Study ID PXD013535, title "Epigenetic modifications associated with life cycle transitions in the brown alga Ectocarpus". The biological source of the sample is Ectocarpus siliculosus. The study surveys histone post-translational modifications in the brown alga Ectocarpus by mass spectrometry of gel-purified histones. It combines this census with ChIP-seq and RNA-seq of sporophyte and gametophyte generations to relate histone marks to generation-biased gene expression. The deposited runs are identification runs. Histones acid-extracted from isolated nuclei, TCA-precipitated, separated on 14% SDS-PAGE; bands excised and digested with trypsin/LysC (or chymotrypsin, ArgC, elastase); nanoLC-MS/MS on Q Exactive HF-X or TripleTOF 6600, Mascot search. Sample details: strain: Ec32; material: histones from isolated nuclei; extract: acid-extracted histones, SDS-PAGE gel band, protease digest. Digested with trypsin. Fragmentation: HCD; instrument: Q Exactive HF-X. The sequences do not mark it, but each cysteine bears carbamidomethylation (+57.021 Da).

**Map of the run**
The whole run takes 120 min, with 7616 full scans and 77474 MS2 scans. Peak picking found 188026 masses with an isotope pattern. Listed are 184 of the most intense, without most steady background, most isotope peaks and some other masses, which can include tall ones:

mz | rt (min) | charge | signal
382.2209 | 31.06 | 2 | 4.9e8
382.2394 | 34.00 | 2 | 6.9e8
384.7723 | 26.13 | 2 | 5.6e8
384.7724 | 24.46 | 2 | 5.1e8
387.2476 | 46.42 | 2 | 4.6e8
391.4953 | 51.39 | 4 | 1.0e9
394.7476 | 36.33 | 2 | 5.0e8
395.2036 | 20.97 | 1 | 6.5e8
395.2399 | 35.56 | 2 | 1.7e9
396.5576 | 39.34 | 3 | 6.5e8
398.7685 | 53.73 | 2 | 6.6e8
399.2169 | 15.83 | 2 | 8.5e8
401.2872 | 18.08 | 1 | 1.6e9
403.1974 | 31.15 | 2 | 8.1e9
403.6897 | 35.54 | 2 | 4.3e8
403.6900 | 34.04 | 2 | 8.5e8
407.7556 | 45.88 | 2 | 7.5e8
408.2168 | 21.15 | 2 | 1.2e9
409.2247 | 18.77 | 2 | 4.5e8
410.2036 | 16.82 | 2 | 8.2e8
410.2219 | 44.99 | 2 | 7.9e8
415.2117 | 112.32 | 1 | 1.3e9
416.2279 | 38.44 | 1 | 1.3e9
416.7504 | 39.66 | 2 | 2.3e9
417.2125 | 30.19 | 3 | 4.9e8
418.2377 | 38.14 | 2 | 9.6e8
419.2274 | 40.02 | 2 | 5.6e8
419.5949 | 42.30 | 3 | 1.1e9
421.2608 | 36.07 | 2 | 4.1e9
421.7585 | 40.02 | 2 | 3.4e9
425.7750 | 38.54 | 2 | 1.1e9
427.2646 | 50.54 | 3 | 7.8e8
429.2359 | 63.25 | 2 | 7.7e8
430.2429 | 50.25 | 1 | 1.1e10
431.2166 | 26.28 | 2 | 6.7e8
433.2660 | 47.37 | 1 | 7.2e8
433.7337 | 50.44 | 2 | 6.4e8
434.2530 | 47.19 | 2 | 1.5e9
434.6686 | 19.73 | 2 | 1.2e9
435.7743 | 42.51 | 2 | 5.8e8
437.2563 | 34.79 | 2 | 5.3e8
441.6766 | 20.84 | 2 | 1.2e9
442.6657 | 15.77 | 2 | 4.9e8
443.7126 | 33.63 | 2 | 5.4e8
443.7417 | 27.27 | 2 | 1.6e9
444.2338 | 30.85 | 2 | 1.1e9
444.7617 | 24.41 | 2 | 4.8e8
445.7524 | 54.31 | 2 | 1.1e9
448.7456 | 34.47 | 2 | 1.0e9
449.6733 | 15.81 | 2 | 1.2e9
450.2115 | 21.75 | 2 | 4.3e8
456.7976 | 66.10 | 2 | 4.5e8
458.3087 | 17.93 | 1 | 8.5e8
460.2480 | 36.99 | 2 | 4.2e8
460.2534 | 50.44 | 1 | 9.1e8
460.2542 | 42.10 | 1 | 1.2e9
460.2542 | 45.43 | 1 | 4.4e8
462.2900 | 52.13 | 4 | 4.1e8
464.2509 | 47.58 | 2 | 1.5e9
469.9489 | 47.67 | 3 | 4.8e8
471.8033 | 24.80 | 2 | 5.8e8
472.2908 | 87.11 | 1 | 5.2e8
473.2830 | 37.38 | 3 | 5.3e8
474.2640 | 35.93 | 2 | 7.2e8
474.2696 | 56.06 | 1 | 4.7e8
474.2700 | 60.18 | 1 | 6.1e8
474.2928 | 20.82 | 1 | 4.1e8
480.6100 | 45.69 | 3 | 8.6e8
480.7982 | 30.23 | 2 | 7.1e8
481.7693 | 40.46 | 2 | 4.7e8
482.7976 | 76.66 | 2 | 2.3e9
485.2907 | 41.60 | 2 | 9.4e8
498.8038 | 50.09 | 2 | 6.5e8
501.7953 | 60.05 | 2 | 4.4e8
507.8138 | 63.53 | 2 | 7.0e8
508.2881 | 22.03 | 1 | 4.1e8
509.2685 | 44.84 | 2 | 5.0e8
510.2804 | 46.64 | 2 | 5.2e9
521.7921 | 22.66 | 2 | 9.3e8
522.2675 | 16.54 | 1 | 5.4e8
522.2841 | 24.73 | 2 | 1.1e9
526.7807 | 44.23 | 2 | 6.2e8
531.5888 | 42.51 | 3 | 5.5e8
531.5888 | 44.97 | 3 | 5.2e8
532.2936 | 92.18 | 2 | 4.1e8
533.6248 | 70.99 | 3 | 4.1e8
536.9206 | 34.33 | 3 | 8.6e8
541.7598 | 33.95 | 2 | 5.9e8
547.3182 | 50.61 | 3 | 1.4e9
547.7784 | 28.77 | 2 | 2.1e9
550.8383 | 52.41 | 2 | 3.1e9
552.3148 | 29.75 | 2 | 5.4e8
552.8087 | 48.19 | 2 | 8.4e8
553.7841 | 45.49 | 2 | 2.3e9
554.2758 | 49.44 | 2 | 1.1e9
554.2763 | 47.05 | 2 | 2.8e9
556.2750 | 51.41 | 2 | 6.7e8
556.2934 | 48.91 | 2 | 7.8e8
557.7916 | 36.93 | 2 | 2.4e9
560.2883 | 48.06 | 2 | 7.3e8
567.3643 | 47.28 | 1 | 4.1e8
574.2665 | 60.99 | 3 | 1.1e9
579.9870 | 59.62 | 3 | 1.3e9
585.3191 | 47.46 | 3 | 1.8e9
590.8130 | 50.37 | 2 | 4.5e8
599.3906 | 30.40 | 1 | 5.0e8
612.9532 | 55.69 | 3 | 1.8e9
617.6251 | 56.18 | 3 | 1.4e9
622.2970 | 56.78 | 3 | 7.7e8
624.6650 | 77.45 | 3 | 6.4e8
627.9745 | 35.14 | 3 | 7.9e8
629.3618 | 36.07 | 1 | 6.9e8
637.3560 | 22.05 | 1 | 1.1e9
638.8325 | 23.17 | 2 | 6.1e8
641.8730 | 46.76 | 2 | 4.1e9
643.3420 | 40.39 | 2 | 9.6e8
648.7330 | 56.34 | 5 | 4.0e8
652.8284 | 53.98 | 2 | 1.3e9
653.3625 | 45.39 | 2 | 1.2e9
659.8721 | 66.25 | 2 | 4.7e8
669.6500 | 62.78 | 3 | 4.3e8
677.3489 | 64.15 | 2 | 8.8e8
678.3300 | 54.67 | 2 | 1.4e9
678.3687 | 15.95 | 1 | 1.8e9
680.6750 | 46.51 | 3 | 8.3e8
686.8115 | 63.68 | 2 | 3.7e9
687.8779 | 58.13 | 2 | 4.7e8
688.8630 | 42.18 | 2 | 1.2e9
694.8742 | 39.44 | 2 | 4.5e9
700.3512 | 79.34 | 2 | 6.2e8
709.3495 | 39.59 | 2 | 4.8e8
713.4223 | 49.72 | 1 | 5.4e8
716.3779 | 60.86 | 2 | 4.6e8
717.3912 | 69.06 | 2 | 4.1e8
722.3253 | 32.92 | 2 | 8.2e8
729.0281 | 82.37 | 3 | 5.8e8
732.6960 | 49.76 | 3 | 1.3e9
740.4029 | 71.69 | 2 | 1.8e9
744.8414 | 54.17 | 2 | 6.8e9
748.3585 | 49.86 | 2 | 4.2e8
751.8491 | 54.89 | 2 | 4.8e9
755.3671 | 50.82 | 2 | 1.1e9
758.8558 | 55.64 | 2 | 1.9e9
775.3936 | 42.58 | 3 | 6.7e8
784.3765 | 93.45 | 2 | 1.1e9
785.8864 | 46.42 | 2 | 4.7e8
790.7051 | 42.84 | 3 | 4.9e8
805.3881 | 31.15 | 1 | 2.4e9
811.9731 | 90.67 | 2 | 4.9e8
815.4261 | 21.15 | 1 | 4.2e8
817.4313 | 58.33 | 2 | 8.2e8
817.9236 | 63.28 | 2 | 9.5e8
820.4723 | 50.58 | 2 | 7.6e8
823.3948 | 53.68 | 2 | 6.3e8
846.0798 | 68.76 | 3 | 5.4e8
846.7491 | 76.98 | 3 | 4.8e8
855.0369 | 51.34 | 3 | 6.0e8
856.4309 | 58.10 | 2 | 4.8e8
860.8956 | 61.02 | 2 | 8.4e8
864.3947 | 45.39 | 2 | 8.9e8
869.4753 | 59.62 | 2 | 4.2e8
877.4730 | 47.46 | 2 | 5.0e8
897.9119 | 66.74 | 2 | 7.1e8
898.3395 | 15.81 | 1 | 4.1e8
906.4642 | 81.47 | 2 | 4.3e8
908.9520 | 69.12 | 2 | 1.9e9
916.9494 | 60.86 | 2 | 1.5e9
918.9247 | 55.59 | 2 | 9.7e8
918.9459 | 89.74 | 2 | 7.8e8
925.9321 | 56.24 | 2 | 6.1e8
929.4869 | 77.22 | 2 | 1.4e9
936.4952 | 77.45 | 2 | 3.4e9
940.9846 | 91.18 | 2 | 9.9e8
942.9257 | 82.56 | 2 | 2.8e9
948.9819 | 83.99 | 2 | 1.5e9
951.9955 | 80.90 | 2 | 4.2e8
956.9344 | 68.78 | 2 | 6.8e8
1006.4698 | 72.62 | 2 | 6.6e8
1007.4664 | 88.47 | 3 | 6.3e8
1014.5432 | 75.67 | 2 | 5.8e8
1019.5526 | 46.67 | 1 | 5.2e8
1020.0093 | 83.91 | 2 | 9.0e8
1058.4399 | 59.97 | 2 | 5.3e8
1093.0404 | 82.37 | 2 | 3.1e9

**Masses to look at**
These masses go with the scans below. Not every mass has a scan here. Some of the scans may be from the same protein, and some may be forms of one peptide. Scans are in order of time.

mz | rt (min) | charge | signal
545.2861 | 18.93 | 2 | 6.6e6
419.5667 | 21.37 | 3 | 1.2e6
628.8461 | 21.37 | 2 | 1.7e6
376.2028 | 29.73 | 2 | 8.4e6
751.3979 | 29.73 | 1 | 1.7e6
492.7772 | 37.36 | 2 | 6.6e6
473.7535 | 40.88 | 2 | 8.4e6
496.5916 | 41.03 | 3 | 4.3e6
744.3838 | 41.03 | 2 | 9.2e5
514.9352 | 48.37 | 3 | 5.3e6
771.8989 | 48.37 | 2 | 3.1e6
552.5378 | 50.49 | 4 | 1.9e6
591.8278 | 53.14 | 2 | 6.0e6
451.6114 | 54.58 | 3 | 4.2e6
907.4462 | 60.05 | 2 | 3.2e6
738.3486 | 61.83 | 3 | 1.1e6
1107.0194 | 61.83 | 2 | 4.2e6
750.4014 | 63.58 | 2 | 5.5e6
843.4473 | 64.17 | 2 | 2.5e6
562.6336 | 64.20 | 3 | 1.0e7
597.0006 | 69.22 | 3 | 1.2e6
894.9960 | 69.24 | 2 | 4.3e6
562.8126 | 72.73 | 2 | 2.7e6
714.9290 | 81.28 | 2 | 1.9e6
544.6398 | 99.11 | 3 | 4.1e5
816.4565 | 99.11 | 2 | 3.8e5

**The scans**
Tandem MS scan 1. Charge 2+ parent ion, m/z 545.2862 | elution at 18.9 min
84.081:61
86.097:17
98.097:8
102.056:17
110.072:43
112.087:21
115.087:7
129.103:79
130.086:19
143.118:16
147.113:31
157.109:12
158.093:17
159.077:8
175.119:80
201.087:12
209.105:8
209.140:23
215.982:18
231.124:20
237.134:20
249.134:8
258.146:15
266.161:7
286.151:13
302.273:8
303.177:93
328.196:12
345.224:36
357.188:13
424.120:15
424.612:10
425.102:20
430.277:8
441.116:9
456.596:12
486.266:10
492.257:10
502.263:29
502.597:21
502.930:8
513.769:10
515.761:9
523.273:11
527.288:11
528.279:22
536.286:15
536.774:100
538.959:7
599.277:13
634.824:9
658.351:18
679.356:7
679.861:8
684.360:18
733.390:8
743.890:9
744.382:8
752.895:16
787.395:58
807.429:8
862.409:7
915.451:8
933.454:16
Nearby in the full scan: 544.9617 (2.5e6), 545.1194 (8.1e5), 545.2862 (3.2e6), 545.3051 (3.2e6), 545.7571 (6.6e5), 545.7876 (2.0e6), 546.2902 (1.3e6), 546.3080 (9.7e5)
Fragment assignments: y1+ 175.119 | y2+ 303.177 | y6+ 733.390 | y8+ 933.454 | b3+ 357.188 | b6+ 658.351 | b7+ 787.395 | b8+ 915.451 | y1-H2O+ 157.109 | y1-NH3+ 158.093 | y2-NH3+ 286.151 | y4-H2O+ 527.288 | y4-NH3+ 528.279 | precursor-H2O++ 536.286 | precursor-NH3++ 536.774 | Imm-L/I 86.097 | Imm-E 102.056 | Imm-R-NH3 112.087
Hits:
- RAESTLEQR	70%

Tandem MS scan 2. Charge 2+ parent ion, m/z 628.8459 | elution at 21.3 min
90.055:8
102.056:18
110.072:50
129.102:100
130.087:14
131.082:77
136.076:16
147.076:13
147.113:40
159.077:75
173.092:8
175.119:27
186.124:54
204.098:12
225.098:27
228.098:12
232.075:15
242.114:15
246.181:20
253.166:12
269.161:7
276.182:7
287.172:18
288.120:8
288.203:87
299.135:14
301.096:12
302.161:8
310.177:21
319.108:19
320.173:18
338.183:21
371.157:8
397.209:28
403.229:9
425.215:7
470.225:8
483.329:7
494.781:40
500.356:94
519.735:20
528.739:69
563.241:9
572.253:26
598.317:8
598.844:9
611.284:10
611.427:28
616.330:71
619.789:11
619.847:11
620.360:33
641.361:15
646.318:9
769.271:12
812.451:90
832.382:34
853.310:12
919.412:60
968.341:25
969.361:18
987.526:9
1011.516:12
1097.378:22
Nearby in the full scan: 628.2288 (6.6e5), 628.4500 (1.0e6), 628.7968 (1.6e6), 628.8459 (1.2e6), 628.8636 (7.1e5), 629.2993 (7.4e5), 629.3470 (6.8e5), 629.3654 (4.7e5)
Fragment assignments: y1+ 147.113 | y2+ 246.181 | y6+ 616.330 | y8+ 812.451 | b2+ 159.077 | b7+ 641.361 | b11+ 1011.516 | y1-H2O+ 129.102 | y1-NH3+ 130.087 | y6-H2O+ 598.317 | b3-H2O+ 242.114 | b4-H2O+ 299.135 | a2+ 131.082 | precursor-H2O++ 619.847 | int(TGK-H2O) 269.161 | int(TGK) 287.172 | int(PGSE) 371.157 | int(PGSEV) 470.225 | Imm-E 102.056
Hits:
- GTTGKPVPGSEVK	90%
Further peaks fit a co-eluting peptide: LSHSGEQDDLR, 2+, precursor 628.80. Ions: y1+ 175.119 | y2+ 288.203 | b3+ 338.183 | y3+ 403.229 | b4+ 425.215 | y5+ 646.318 | y7+ 832.382 | y8+ 919.412

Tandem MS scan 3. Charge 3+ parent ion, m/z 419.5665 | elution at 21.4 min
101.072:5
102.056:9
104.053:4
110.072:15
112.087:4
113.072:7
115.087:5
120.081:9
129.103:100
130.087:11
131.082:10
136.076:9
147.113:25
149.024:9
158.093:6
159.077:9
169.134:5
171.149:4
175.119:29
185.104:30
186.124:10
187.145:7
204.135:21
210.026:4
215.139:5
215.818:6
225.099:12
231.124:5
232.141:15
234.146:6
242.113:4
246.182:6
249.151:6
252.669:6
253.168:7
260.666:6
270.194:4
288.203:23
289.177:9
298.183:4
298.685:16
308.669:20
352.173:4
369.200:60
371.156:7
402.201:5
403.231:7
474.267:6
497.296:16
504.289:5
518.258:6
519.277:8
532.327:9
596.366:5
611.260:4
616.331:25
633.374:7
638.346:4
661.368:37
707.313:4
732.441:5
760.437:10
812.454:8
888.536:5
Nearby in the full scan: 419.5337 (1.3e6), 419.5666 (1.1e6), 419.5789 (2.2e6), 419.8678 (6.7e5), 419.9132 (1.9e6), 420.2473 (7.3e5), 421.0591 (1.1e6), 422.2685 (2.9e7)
The same neutral mass as scan 2, in a different charge state and at about the same time. Recurring here: scan 2's b2+, y1+, y2+, y6+ and y8+.
Fragment assignments: y1+ 147.113 | y2+ 246.182 | y5+ 519.277 | y6+ 616.331 | y6++ 308.669 | y8+ 812.454 | b2+ 159.077 | y1-H2O+ 129.103 | y1-NH3+ 130.087 | b3-H2O+ 242.113 | a2+ 131.082 | Imm-E 102.056
Hits:
- GTTGKPVPGSEVK	99%
Further peaks fit a co-eluting peptide: LRYVEVKHGR, 3+, precursor 419.58. Ions: y1+ 175.119 | y2+ 232.141 | b2+ 270.194 | y3+ 369.200 | y4+ 497.296 | b4+ 532.327 | y5+ 596.366 | b5+ 661.368 | b6+ 760.437 | b7+ 888.536

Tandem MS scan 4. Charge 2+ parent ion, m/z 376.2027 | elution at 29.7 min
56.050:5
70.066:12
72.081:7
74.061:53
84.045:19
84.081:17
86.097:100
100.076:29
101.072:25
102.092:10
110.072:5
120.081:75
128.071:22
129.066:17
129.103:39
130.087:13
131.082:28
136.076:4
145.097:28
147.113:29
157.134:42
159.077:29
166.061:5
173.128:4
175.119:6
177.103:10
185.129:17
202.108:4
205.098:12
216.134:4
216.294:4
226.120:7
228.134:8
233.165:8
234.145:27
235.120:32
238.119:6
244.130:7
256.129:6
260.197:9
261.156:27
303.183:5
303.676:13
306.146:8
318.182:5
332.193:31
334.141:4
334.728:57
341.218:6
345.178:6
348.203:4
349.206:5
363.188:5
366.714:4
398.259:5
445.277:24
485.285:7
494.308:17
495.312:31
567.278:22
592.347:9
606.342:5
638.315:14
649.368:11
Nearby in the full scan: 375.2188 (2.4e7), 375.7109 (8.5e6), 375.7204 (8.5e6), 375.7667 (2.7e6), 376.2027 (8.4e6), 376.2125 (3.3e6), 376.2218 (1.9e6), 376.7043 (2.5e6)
Fragment assignments: y1+ 147.113 | y2+ 234.145 | y3+ 363.188 | y5+ 567.278 | y6+ 638.315 | b2+ 185.129 | y1-H2O+ 129.103 | y1-NH3+ 130.087 | y2-H2O+ 216.134 | y3-H2O+ 345.178 | a2+ 157.134 | int(GFE) 334.141 | Imm-E-H2O 84.045 | Imm-K-NH3 84.081 | Imm-L/I 86.097 | Imm-F 120.081
Hits:
- LAGFESK	99%
Further peaks fit a co-eluting peptide: TGFLANK, 2+, precursor 375.71. Ions: b2+ 159.077 | y2+ 261.156 | b3+ 306.146 | y3+ 332.193 | y4+ 445.277 | y5+ 592.347 | y6+ 649.368

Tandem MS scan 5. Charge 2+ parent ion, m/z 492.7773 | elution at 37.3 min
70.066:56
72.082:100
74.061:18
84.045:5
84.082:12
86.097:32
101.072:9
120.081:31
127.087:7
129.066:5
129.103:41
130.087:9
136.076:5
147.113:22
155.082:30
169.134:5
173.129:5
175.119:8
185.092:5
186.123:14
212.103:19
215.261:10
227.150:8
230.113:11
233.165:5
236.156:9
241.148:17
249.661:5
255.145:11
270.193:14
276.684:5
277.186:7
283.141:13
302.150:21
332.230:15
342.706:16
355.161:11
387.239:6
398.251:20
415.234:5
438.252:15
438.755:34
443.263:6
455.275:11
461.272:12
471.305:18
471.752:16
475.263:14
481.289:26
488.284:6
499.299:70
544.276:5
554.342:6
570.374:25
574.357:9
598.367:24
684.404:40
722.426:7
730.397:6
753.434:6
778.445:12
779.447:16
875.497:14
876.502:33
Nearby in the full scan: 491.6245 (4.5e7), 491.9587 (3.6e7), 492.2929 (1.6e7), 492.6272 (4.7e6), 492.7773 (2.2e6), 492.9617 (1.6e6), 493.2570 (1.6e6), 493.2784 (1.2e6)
Fragment assignments: y1+ 175.119 | y4+ 488.284 | y6+ 684.404 | y6++ 342.706 | b2+ 129.066 | b3+ 230.113 | b3-H2O+ 212.103 | b4-H2O+ 283.141 | a2+ 101.072 | Imm-P 70.066 | Imm-V 72.082 | Imm-T 74.061 | Imm-E-H2O 84.045 | Imm-L/I 86.097
Hits:
- GATAPVAELR	98%
Further peaks fit a co-eluting peptide: RLQTVPGFIEGKK, 3+, precursor 491.62. Ions: y1+ 147.113 | b2+ 270.193 | y3+ 332.230 | b3+ 398.251 | y4+ 461.272 | b4+ 499.299 | y5+ 574.357 | b5+ 598.367 | y7+ 778.445 | y8+ 875.497

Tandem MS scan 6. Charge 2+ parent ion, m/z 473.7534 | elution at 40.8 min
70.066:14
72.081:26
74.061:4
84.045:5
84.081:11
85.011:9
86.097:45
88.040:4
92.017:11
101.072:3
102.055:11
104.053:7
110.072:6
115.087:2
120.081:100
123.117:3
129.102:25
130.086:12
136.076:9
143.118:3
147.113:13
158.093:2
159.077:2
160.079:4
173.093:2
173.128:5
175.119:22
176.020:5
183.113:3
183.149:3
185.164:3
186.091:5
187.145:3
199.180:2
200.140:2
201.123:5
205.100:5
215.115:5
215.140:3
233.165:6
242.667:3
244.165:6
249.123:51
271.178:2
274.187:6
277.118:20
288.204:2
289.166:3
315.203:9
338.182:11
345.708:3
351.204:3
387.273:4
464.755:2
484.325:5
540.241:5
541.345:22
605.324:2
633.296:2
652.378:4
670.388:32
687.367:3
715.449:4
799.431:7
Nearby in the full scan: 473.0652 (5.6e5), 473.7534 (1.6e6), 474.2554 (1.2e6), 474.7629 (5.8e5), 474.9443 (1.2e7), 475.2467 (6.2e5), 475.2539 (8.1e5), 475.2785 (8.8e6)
Fragment assignments: y1+ 175.119 | y2+ 274.187 | y3+ 387.273 | y4+ 484.325 | y4++ 242.667 | y5+ 541.345 | y5++ 271.178 | y6+ 670.388 | y7+ 799.431 | b2+ 277.118 | y1-NH3+ 158.093 | y6-H2O+ 652.378 | a2+ 249.123 | Imm-P 70.066 | Imm-V 72.081 | Imm-E-H2O 84.045 | Imm-L/I 86.097 | Imm-E 102.055 | Imm-F 120.081
Hits:
- FEEGPIVR	99%

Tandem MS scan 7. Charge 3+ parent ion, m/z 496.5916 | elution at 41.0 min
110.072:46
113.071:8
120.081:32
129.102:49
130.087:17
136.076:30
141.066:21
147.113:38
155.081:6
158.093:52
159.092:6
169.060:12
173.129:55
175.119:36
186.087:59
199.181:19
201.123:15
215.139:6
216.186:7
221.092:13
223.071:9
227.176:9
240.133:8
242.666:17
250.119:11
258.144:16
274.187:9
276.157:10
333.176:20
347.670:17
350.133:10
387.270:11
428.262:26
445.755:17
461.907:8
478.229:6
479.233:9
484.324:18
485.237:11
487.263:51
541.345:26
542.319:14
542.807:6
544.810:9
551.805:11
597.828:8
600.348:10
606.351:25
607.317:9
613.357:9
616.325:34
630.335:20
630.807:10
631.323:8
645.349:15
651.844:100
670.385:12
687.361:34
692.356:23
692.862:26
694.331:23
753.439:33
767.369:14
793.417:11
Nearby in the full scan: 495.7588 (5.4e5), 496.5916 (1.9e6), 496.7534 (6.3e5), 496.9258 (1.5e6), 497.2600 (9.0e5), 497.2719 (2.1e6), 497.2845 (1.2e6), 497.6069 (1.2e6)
Compared with scan 6, this peptide measures about 541.26 Da heavier. Shared peaks include scan 6's y1+, y2+, y3+, y4+, y4++, y5+ and y6+.
Fragment assignments: y1+ 175.119 | y2+ 274.187 | y3+ 387.270 | y4+ 484.324 | y4++ 242.666 | y5+ 541.345 | y6+ 670.385 | y9++ 551.805 | y10++ 616.325 | y11++ 651.844 | y12++ 687.361 | b2+ 186.087 | y10-H2O++ 607.317 | b2-NH3+ 169.060 | a2+ 158.093 | Imm-F 120.081
Hits:
- NAAERFEEGPIVR	99%

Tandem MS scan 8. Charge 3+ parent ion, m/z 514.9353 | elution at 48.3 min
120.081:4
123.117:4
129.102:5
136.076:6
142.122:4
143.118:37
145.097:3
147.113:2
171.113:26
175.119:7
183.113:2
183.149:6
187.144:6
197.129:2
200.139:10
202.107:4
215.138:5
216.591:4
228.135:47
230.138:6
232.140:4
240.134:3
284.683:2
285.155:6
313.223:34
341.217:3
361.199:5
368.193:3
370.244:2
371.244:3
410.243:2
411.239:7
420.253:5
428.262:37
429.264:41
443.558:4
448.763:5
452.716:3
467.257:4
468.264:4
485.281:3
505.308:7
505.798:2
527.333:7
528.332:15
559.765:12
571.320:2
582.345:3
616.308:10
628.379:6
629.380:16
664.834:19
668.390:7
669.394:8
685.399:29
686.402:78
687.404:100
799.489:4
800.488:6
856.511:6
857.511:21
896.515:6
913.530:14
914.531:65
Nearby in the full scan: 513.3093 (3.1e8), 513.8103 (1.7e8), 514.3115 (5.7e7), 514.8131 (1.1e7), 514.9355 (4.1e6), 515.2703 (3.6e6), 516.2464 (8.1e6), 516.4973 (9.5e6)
Fragment assignments: y1+ 175.119 | y2+ 361.199 | y6++ 452.716 | y8++ 559.765 | y9++ 616.308 | y10++ 664.834 | y10+++ 443.558 | b2+ 215.138 | b2-H2O+ 197.129 | a2+ 187.144
Hits:
- LTPIVDREEEWR	90%

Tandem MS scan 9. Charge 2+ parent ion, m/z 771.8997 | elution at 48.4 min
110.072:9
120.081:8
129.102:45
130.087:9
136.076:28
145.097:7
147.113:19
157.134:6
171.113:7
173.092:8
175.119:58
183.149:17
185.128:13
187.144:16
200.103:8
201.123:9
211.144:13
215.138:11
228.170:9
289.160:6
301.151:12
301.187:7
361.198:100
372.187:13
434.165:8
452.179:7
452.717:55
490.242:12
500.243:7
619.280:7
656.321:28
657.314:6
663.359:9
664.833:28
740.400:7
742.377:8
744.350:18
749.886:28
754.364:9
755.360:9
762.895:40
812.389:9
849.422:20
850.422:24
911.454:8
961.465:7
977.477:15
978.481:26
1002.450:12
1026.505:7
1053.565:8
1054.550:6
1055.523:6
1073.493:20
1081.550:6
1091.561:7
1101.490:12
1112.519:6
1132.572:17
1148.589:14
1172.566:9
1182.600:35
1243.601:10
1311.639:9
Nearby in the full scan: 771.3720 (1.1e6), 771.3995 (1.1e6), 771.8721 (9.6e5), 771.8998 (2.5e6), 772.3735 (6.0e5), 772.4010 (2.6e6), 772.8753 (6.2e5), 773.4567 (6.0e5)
The same neutral mass as scan 8, in a different charge state and at about the same time. Recurring here: that scan's b2+, y1+, y2+, y6++ and y10++.
Fragment assignments: y1+ 175.119 | y2+ 361.198 | y3+ 490.242 | y4+ 619.280 | y6++ 452.717 | y10++ 664.833 | b2+ 215.138 | b9+ 1053.565 | b10+ 1182.600 | y8-NH3+ 1101.490 | y10-NH3+ 1311.639 | y10-NH3++ 656.321 | a2+ 187.144 | precursor-H2O++ 762.895 | int(PI-CO) 183.149 | int(PI) 211.144 | int(VDRE) 500.243
Hits:
- LTPIVDREEEWR	99%

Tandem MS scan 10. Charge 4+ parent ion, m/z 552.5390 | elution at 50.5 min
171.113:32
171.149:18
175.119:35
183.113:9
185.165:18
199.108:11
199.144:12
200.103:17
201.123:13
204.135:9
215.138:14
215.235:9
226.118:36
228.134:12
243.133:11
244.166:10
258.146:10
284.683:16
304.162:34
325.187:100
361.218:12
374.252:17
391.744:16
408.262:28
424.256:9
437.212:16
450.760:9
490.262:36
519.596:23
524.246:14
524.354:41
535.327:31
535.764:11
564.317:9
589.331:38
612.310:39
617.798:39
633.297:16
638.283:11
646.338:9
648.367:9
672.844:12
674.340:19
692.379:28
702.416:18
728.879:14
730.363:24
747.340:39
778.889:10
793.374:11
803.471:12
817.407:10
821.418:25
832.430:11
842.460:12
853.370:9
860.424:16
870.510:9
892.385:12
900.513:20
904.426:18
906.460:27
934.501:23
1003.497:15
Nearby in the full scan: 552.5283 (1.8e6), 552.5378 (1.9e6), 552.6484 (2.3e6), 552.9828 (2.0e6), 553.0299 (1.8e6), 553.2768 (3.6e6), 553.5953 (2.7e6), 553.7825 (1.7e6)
Fragment assignments: y1+ 175.119 | y3+ 437.212 | y4+ 524.246 | y5+ 638.283 | y7+ 853.370 | b3+ 228.134 | b11++ 564.317 | b16++ 842.460 | b5-H2O+ 424.256
Hits:
- GAVLTHANLLHQVSQNSFDR	90%

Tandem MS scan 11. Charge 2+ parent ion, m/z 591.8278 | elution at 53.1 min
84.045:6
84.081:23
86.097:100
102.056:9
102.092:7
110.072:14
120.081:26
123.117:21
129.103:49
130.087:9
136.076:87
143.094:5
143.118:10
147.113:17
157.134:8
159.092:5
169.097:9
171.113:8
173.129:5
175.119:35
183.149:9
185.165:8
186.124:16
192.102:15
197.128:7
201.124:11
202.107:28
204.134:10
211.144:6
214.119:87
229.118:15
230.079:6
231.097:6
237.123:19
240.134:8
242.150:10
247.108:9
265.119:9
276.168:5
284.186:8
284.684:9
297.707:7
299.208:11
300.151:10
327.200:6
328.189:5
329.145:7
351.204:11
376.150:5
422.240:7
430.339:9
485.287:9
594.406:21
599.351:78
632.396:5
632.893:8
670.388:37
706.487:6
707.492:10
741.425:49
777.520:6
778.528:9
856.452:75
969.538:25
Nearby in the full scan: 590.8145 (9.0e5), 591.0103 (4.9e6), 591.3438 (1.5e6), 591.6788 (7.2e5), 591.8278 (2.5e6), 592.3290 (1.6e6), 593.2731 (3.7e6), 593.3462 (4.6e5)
Fragment assignments: y1+ 175.119 | y5+ 599.351 | y6+ 670.388 | y7+ 741.425 | y8+ 856.452 | y9+ 969.538 | b3+ 214.119 | b4+ 327.200 | a3+ 186.124 | a4+ 299.208 | int(AP) 169.097 | int(PV) 197.128 | int(LD-CO) 201.124 | int(LD) 229.118 | int(AAP) 240.134 | int(VLD) 328.189 | Imm-E-H2O 84.045 | Imm-L/I 86.097 | Imm-E 102.056
Hits:
- GGVLDAAPVVER	99%

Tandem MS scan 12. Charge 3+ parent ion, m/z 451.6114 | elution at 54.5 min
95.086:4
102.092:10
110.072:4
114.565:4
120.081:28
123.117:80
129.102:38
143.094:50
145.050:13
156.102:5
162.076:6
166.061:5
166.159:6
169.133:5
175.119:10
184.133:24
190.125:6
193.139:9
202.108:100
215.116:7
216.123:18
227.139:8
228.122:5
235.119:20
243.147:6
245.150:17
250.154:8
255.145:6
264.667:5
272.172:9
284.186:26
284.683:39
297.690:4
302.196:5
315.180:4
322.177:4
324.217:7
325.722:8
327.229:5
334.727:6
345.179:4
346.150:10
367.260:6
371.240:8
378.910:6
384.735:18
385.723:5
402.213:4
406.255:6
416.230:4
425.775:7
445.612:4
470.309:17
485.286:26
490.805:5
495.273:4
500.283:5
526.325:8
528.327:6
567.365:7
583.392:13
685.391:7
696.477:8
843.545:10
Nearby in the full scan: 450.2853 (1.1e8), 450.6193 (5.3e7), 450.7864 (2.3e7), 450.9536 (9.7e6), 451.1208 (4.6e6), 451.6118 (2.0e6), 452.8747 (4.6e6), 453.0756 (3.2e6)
Fragment assignments: y1+ 175.119 | y2+ 272.172 | y3+ 371.240 | y4+ 470.309 | y5+ 583.392 | y6+ 696.477 | y7+ 843.545 | y8++ 490.805 | b6++ 385.723 | y2-NH3+ 255.145 | precursor-H2O+++ 445.612 | Imm-H 110.072 | Imm-F 120.081
Hits:
- FKPHFLIVVPR	99%

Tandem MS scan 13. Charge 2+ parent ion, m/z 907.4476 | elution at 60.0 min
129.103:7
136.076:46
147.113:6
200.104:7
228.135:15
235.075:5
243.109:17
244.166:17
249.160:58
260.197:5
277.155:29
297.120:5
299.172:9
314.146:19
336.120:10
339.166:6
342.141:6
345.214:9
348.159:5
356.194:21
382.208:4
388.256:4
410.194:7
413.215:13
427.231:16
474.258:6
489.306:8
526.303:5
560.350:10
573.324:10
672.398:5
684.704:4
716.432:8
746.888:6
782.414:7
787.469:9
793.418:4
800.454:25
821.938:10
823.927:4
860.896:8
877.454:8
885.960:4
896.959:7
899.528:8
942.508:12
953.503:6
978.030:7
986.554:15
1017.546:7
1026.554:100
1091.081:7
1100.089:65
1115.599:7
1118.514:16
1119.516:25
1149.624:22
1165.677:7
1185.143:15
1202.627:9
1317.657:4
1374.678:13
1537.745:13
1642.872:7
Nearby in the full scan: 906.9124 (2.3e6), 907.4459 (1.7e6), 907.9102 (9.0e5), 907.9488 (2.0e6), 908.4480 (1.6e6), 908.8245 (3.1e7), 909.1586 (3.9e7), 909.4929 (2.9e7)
Fragment assignments: y1+ 147.113 | y2+ 244.166 | y3+ 345.214 | y4+ 474.258 | y5+ 573.324 | y6+ 672.398 | y8+ 800.454 | y9+ 899.528 | y10+ 986.554 | y11+ 1115.599 | y12+ 1202.627 | y13+ 1317.657 | y14+ 1374.678 | y15+ 1537.745 | b2+ 277.155 | y1-H2O+ 129.103 | a2+ 249.160 | int(VGA) 228.135 | int(YGD) 336.120 | Imm-Y 136.076
Hits:
- YIYGDSESVGAVVETPK	99%

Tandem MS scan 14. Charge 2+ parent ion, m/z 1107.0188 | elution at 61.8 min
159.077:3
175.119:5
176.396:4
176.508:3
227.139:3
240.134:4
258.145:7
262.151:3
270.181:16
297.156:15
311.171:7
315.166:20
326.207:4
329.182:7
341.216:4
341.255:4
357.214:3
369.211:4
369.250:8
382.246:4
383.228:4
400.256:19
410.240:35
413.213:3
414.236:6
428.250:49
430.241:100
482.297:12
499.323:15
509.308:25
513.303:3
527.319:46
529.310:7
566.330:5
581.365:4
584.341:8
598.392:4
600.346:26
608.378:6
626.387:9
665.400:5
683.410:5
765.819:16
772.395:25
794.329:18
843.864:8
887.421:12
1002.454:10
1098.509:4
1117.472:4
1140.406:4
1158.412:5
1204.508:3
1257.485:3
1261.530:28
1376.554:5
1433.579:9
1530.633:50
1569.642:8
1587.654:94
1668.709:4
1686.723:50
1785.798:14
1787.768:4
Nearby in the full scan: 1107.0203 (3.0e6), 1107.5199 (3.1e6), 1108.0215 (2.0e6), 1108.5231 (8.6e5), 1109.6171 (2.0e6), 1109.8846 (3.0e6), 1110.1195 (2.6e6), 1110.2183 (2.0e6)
Fragment assignments: y1+ 175.119 | y2+ 262.151 | y4+ 430.241 | y5+ 529.310 | y6+ 600.346 | y8+ 772.395 | y9+ 887.421 | y10+ 1002.454 | y11+ 1117.472 | y12+ 1204.508 | y13+ 1261.530 | y14+ 1376.554 | y15+ 1433.579 | y16+ 1530.633 | y16++ 765.819 | y17+ 1587.654 | y17++ 794.329 | y18+ 1686.723 | y18++ 843.864 | y19+ 1785.798 | b2+ 159.077 | b3+ 258.145 | b4+ 315.166 | b5+ 428.250 | b6+ 527.319 | b7+ 626.387 | b8+ 683.410 | y4-NH3+ 413.213 | y17-H2O+ 1569.642 | y18-H2O+ 1668.709 | b3-H2O+ 240.134 | b4-H2O+ 297.156 | b5-H2O+ 410.240 | b6-H2O+ 509.308 | b7-H2O+ 608.378 | b8-H2O+ 665.400 | a5+ 400.256 | a6+ 499.323 | a7+ 598.392 | precursor-NH3++ 1098.509 | int(VGL) 270.181 | int(VGPG) 311.171 | int(AVGL) 341.216 | int(VGLV) 369.250
Hits:
- SAVGLVVGPGDGSDDDGDAVPASR	99%

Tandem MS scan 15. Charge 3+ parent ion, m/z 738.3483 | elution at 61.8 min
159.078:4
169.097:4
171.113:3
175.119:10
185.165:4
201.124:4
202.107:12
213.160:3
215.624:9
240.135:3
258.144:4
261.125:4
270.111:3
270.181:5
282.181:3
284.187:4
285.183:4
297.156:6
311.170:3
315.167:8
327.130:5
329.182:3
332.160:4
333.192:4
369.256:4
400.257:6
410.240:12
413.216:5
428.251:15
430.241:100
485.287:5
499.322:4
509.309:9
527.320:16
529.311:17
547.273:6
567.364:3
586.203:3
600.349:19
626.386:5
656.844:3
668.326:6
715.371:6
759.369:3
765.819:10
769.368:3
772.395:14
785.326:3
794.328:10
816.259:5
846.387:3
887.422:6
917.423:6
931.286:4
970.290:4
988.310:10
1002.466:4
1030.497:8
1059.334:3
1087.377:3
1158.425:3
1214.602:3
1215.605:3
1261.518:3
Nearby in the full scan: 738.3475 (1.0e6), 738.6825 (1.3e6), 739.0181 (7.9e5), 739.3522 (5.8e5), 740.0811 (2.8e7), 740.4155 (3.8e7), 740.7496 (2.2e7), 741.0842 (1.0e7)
The same neutral mass as scan 14, in a different charge state and at about the same time. Recurring here: scan 14's y4+, y5+, y6+, y8+, y9+, y13+, y16++ and y17++.
Fragment assignments: y1+ 175.119 | y3+ 333.192 | y4+ 430.241 | y4++ 215.624 | y5+ 529.311 | y6+ 600.349 | y7+ 715.371 | y8+ 772.395 | y9+ 887.422 | y13+ 1261.518 | y16++ 765.819 | y17++ 794.328 | b2+ 159.078 | b3+ 258.144 | b4+ 315.167 | b5+ 428.251 | b6+ 527.320 | b7+ 626.386 | y4-NH3+ 413.216 | y17-H2O++ 785.326 | b3-H2O+ 240.135 | b4-H2O+ 297.156 | b5-H2O+ 410.240 | b6-H2O+ 509.309 | a5+ 400.257 | a6+ 499.322 | int(PA) 169.097 | int(AV) 171.113 | int(LV-CO) 185.165 | int(LV) 213.160 | int(PGD) 270.111 | int(VGL) 270.181 | int(VGPG) 311.170 | int(GPGD) 327.130
Hits:
- SAVGLVVGPGDGSDDDGDAVPASR	99%

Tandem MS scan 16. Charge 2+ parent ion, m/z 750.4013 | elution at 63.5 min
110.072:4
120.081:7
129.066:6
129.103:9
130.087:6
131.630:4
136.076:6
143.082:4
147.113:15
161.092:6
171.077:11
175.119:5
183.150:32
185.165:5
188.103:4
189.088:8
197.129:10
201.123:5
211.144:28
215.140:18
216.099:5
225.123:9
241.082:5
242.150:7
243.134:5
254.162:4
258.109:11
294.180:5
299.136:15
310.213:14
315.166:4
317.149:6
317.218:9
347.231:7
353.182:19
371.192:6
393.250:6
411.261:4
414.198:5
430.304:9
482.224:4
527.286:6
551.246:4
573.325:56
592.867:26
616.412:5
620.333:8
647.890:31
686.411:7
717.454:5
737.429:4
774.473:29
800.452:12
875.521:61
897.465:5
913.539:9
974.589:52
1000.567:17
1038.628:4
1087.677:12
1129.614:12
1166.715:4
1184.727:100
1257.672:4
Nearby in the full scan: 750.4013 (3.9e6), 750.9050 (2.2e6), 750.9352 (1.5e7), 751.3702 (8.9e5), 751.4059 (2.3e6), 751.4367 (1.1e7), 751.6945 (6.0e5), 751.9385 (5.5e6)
Fragment assignments: y1+ 147.113 | y3+ 347.231 | y5+ 573.325 | y6+ 686.411 | y7+ 800.452 | y8+ 913.539 | y9+ 1000.567 | y10+ 1129.614 | y11+ 1257.672 | b2+ 243.134 | b3+ 371.192 | y1-H2O+ 129.103 | y1-NH3+ 130.087 | y11-H2O++ 620.333 | b2-H2O+ 225.123 | b3-H2O+ 353.182 | b4-H2O+ 482.224 | a2+ 215.140 | int(SLN) 315.166
Hits:
- ELQESLNIPESIK	99%

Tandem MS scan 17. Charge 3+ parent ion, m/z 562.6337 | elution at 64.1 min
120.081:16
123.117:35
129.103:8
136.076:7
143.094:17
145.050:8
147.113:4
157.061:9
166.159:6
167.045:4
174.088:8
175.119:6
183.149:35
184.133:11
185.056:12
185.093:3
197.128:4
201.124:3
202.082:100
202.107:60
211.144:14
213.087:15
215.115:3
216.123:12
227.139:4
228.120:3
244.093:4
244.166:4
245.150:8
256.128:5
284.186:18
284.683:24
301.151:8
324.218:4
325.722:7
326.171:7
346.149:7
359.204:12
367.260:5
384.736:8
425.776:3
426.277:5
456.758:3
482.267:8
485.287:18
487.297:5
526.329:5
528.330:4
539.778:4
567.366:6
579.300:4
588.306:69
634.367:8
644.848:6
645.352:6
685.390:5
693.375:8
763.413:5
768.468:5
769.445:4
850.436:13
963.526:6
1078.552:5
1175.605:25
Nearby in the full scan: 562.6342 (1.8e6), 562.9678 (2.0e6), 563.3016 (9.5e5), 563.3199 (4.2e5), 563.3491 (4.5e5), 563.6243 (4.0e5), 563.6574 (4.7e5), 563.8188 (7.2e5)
Fragment assignments: y1+ 175.119 | y3+ 359.204 | y4+ 487.297 | y5+ 634.367 | y6+ 763.413 | y7+ 850.436 | y8+ 963.526 | y8++ 482.267 | y9+ 1078.552 | y9++ 539.778 | y10+ 1175.605 | y10++ 588.306 | y11++ 644.848 | y12++ 693.375 | b2+ 202.082 | b3+ 301.151 | y10-H2O++ 579.300 | b2-NH3+ 185.056 | a2+ 174.088 | int(PL-CO) 183.149 | int(PS) 185.093 | int(VP) 197.128 | int(IS) 201.124 | int(PL) 211.144 | int(PD) 213.087 | int(LPD) 326.171 | Imm-F 120.081 | y11++ iso1 645.352
Hits:
- SNVPLPDISEFKPSR	99%

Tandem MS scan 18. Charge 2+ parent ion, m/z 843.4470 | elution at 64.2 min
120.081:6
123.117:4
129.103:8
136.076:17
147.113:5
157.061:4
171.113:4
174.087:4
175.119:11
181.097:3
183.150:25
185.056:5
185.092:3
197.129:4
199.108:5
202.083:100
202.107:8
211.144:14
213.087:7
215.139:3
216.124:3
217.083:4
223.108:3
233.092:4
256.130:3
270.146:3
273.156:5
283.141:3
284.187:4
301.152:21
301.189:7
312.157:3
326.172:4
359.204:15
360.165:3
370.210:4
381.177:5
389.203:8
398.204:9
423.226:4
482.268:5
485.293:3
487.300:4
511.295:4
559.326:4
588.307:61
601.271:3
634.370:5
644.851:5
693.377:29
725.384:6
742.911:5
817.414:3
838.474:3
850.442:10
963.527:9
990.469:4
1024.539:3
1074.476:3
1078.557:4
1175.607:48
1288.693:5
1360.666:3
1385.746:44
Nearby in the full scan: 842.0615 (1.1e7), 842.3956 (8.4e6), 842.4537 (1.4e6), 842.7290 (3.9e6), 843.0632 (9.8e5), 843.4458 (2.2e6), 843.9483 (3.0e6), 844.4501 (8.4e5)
The same neutral mass as scan 17, in a different charge state and at about the same time. The peaks in common include that scan's y7+, y8+, y8++, y9+, y10+, y10++, y11++ and y12++.
Fragment assignments: y1+ 175.119 | y3+ 359.204 | y4+ 487.300 | y5+ 634.370 | y7+ 850.442 | y8+ 963.527 | y8++ 482.268 | y9+ 1078.557 | y10+ 1175.607 | y10++ 588.307 | y11+ 1288.693 | y11++ 644.851 | y12+ 1385.746 | y12++ 693.377 | y13++ 742.911 | b2+ 202.083 | b3+ 301.152 | b4+ 398.204 | b2-NH3+ 185.056 | b3-H2O+ 283.141 | b4-NH3+ 381.177 | a2+ 174.087 | a3+ 273.156 | a4+ 370.210 | int(PL-CO) 183.150 | int(PS) 185.092 | int(VP) 197.129 | int(PL) 211.144 | int(PD) 213.087 | int(SE) 217.083 | int(LPD) 326.172 | int(PLPD) 423.226 | Imm-F 120.081
Hits:
- SNVPLPDISEFKPSR	99%

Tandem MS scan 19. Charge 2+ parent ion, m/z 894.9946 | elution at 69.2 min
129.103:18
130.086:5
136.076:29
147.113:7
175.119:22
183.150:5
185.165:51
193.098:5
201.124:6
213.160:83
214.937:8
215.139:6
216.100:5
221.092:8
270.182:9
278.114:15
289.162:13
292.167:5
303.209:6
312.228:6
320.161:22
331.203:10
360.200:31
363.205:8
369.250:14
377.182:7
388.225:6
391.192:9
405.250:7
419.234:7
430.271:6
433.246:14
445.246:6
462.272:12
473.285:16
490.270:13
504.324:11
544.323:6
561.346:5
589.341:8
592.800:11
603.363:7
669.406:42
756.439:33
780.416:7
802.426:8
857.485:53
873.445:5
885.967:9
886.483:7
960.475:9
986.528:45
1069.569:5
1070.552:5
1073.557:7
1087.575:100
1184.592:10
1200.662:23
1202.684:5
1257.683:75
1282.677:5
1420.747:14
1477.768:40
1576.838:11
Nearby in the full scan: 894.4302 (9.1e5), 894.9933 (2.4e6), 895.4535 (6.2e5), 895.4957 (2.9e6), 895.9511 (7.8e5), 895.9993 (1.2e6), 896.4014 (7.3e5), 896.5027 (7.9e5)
Fragment assignments: y1+ 175.119 | y2+ 289.162 | y3+ 360.200 | y4+ 473.285 | y6+ 669.406 | y7+ 756.439 | y8+ 857.485 | y9+ 986.528 | y10+ 1087.575 | y11+ 1200.662 | y12+ 1257.683 | y13+ 1420.747 | y14+ 1477.768 | y15+ 1576.838 | b2+ 213.160 | b3+ 312.228 | b4+ 369.250 | b6+ 589.341 | y10-H2O+ 1069.569 | y10-NH3+ 1070.552 | y15-NH3++ 780.416 | a2+ 185.165 | precursor-NH3++ 886.483 | int(GY-CO) 193.098 | int(LT) 215.139 | int(GY) 221.092 | int(LVG) 270.182 | int(GYG) 278.114 | int(VGY) 320.161 | int(VGYG) 377.182 | int(LVGY) 433.246 | Imm-Y 136.076
Hits:
- VLVGYGLTETSPVIANR	99%

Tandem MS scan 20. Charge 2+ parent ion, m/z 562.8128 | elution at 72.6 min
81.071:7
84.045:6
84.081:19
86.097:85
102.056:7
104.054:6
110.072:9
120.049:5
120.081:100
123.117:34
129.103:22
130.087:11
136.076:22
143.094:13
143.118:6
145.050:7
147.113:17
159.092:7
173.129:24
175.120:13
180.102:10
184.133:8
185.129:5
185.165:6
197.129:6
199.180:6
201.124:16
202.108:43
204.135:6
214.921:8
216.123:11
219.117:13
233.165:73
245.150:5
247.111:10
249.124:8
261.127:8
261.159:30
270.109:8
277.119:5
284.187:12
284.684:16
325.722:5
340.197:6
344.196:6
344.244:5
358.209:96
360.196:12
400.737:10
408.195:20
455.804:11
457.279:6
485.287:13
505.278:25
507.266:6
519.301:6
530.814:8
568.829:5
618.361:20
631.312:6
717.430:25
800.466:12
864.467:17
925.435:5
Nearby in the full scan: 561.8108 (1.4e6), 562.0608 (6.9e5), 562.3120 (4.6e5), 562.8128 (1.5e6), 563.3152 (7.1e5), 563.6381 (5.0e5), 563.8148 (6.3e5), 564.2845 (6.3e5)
Fragment assignments: y1+ 147.113 | y2+ 204.135 | y4+ 358.209 | y5+ 505.278 | y6+ 618.361 | y7+ 717.430 | b2+ 261.159 | b3+ 408.195 | b4+ 507.266 | b7+ 864.467 | y1-H2O+ 129.103 | y1-NH3+ 130.087 | y4-H2O+ 340.197 | y8-CH4SO+ 800.466 | b3-CH4SO+ 344.196 | a2+ 233.165 | precursor-CH4SO++ 530.814 | int(M[Oxidation]V-CO) 219.117 | int(M[Oxidation]V) 247.111 | int(LM[Oxidation]) 261.127 | int(LM[Oxidation]V) 360.196 | int(VLFP) 457.279 | Imm-K-NH3 84.081 | Imm-L/I 86.097 | Imm-M 104.054 | Imm-F 120.081
Hits:
- FLM[Oxidation]VLFPGGK	99%

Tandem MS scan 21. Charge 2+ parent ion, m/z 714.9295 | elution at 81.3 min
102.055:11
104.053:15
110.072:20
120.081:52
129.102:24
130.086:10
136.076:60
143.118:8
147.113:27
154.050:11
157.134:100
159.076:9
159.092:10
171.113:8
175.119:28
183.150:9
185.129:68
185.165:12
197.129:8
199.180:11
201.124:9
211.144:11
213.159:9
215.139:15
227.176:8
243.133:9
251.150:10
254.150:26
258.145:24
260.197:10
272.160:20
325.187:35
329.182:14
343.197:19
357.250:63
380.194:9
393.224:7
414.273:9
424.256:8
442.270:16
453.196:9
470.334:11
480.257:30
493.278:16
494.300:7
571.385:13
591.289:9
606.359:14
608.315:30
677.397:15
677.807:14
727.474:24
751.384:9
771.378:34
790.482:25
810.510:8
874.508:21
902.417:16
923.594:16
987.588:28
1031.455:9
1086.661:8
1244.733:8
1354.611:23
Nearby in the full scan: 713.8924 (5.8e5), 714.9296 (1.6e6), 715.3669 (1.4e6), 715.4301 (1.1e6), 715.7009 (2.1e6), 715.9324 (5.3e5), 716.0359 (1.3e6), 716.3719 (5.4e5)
Fragment assignments: y1+ 147.113 | y2+ 260.197 | y3+ 357.250 | y4+ 470.334 | y5+ 571.385 | y7+ 727.474 | y8+ 874.508 | y9+ 987.588 | y9++ 494.300 | y10+ 1086.661 | y12+ 1244.733 | b2+ 185.129 | b3+ 272.160 | b4+ 343.197 | b5+ 442.270 | y1-H2O+ 129.102 | y1-NH3+ 130.086 | y8-CH4SO+ 810.510 | y9-CH4SO+ 923.594 | b3-H2O+ 254.150 | b4-H2O+ 325.187 | b5-H2O+ 424.256 | a2+ 157.134 | a5+ 414.273 | int(AV-CO) 143.118 | int(SA) 159.076 | int(AV) 171.113 | int(LP-CO) 183.150 | int(VL-CO) 185.165 | int(TL-H2O) 197.129 | int(LS) 201.124 | int(LP) 211.144 | int(VL) 213.159 | int(TL) 215.139 | int(SAV) 258.145 | Imm-M 104.053
Hits:
- ALSAVLM[Oxidation]GVTLPLK	99%
Further peaks fit a co-eluting peptide: ALLELHLPPEEMYQSFAR, 3+, precursor 715.37. Ions: y1+ 175.119 | y3+ 393.224 | y4+ 480.257 | y5+ 608.315 | b6+ 677.397 | y6+ 771.378 | b7+ 790.482 | y7+ 902.417 | y11+ 1354.611

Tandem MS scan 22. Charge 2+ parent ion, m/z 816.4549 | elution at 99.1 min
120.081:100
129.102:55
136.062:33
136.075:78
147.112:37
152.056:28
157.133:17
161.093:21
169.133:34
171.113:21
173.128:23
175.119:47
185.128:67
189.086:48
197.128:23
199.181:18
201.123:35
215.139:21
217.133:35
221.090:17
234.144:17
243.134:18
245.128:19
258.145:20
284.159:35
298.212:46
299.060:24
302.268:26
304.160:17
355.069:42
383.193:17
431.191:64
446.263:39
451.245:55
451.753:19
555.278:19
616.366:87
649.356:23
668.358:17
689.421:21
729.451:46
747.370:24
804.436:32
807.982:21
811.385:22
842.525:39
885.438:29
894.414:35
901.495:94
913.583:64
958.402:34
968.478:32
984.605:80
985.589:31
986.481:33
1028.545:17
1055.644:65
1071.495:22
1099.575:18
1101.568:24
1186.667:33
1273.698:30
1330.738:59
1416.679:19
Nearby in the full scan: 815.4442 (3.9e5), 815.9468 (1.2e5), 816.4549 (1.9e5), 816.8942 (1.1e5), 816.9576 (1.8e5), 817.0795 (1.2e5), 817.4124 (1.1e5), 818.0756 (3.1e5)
Fragment assignments: y1+ 147.112 | y4+ 446.263 | y6+ 616.366 | y7+ 729.451 | y8+ 842.525 | y9+ 913.583 | y10+ 984.605 | y11+ 1055.644 | y13+ 1273.698 | y14+ 1330.738 | b2+ 189.086 | b13+ 1186.667 | y1-H2O+ 129.102 | y2-H2O+ 258.145 | b3-H2O+ 284.159 | b10-H2O+ 885.438 | a2+ 161.093 | int(ALI) 298.212
Hits:
- TSIGSMAAALIGLGLEK	99%

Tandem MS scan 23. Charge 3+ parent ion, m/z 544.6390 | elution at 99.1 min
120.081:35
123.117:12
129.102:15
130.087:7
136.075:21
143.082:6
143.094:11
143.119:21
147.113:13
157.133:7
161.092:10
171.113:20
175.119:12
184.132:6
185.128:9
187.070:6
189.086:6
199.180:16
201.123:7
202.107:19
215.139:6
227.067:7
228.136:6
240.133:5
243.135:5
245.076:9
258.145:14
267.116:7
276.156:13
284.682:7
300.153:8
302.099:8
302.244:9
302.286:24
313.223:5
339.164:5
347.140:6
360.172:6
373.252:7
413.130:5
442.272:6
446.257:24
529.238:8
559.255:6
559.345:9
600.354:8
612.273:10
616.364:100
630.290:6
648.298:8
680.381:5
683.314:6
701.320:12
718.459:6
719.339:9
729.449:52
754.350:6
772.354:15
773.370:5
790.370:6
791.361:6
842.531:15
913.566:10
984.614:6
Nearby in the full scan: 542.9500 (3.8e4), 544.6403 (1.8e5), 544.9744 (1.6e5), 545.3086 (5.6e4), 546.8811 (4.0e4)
The same neutral mass as scan 22, at another charge and at about the same time. Recurring here: scan 22's b2+, y1+, y4+, y6+, y7+, y8+, y9+ and y10+.
Fragment assignments: y1+ 147.113 | y2+ 276.156 | y4+ 446.257 | y5+ 559.345 | y6+ 616.364 | y7+ 729.449 | y8+ 842.531 | y9+ 913.566 | y10+ 984.614 | b2+ 189.086 | b7+ 648.298 | b8+ 719.339 | b9+ 790.370 | y1-H2O+ 129.102 | y1-NH3+ 130.087 | y2-H2O+ 258.145 | b6-H2O+ 559.255 | b7-H2O+ 630.290 | b8-H2O+ 701.320 | b9-H2O+ 772.354 | a2+ 161.092 | int(AA) 143.082 | int(IG-CO) 143.119 | int(AL-CO) 157.133 | int(IG) 171.113 | int(AL) 185.128 | int(SI) 201.123 | int(LE-CO) 215.139 | int(LE) 243.135 | int(GLE) 300.153 | int(GSMA) 347.140
Hits:
- TSIGSMAAALIGLGLEK	99%

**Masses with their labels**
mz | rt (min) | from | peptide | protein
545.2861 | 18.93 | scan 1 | RAESTLEQR (uncertain) | Uncharacterized protein (D8LB46), if the peptide is right
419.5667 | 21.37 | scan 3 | GTTGKPVPGSEVK | LACS
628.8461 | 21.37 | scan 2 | GTTGKPVPGSEVK | LACS
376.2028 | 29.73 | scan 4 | LAGFESK | Uncharacterized protein (D8LB46)
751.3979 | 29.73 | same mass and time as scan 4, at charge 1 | LAGFESK | Uncharacterized protein (D8LB46)
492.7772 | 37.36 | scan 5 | GATAPVAELR | LACS
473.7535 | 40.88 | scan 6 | FEEGPIVR | Uncharacterized protein (D8LB46)
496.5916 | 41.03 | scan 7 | NAAERFEEGPIVR | Uncharacterized protein (D8LB46)
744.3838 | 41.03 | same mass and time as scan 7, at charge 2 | NAAERFEEGPIVR | Uncharacterized protein (D8LB46)
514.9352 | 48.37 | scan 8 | LTPIVDREEEWR | Uncharacterized protein (D8LB46)
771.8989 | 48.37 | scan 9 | LTPIVDREEEWR | Uncharacterized protein (D8LB46)
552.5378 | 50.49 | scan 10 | GAVLTHANLLHQVSQNSFDR | LACS
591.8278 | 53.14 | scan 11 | GGVLDAAPVVER | LACS
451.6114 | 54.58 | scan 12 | FKPHFLIVVPR | LACS
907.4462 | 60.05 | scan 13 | YIYGDSESVGAVVETPK | LACS
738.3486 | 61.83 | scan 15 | SAVGLVVGPGDGSDDDGDAVPASR | Uncharacterized protein (D8LB46)
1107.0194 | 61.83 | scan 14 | SAVGLVVGPGDGSDDDGDAVPASR | Uncharacterized protein (D8LB46)
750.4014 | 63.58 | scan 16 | ELQESLNIPESIK | LACS
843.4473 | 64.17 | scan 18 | SNVPLPDISEFKPSR | Uncharacterized protein (D8LB46)
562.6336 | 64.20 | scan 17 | SNVPLPDISEFKPSR | Uncharacterized protein (D8LB46)
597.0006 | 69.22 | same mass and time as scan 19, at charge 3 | VLVGYGLTETSPVIANR | LACS
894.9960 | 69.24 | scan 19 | VLVGYGLTETSPVIANR | LACS
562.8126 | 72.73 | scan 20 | FLM[Oxidation]VLFPGGK | LACS
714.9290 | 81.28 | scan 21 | ALSAVLM[Oxidation]GVTLPLK | LACS
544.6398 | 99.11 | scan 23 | TSIGSMAAALIGLGLEK | LACS
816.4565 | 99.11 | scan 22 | TSIGSMAAALIGLGLEK | LACS

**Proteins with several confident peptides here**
- Scans 2, 3, 5, 10, 11, 12, 13, 16, 19, 20, 21, 22 and 23: 11 peptides of Long chain acyl-CoA synthetase (LACS, D7FZ64). These scans cover residues 99-115, 147-173, 196-205, 209-221, 232-243, 261-280, 334-344, 401-414, 458-474 and 482-494 of its 725 residues.
- Scans 4, 6, 7, 8, 9, 14, 15, 17 and 18: 6 peptides of Uncharacterized protein (Esi_0000_0239, D8LB46). These scans cover residues 90-104, 117-159 and 162-174 of its 209 residues. Scan 1 may belong here too.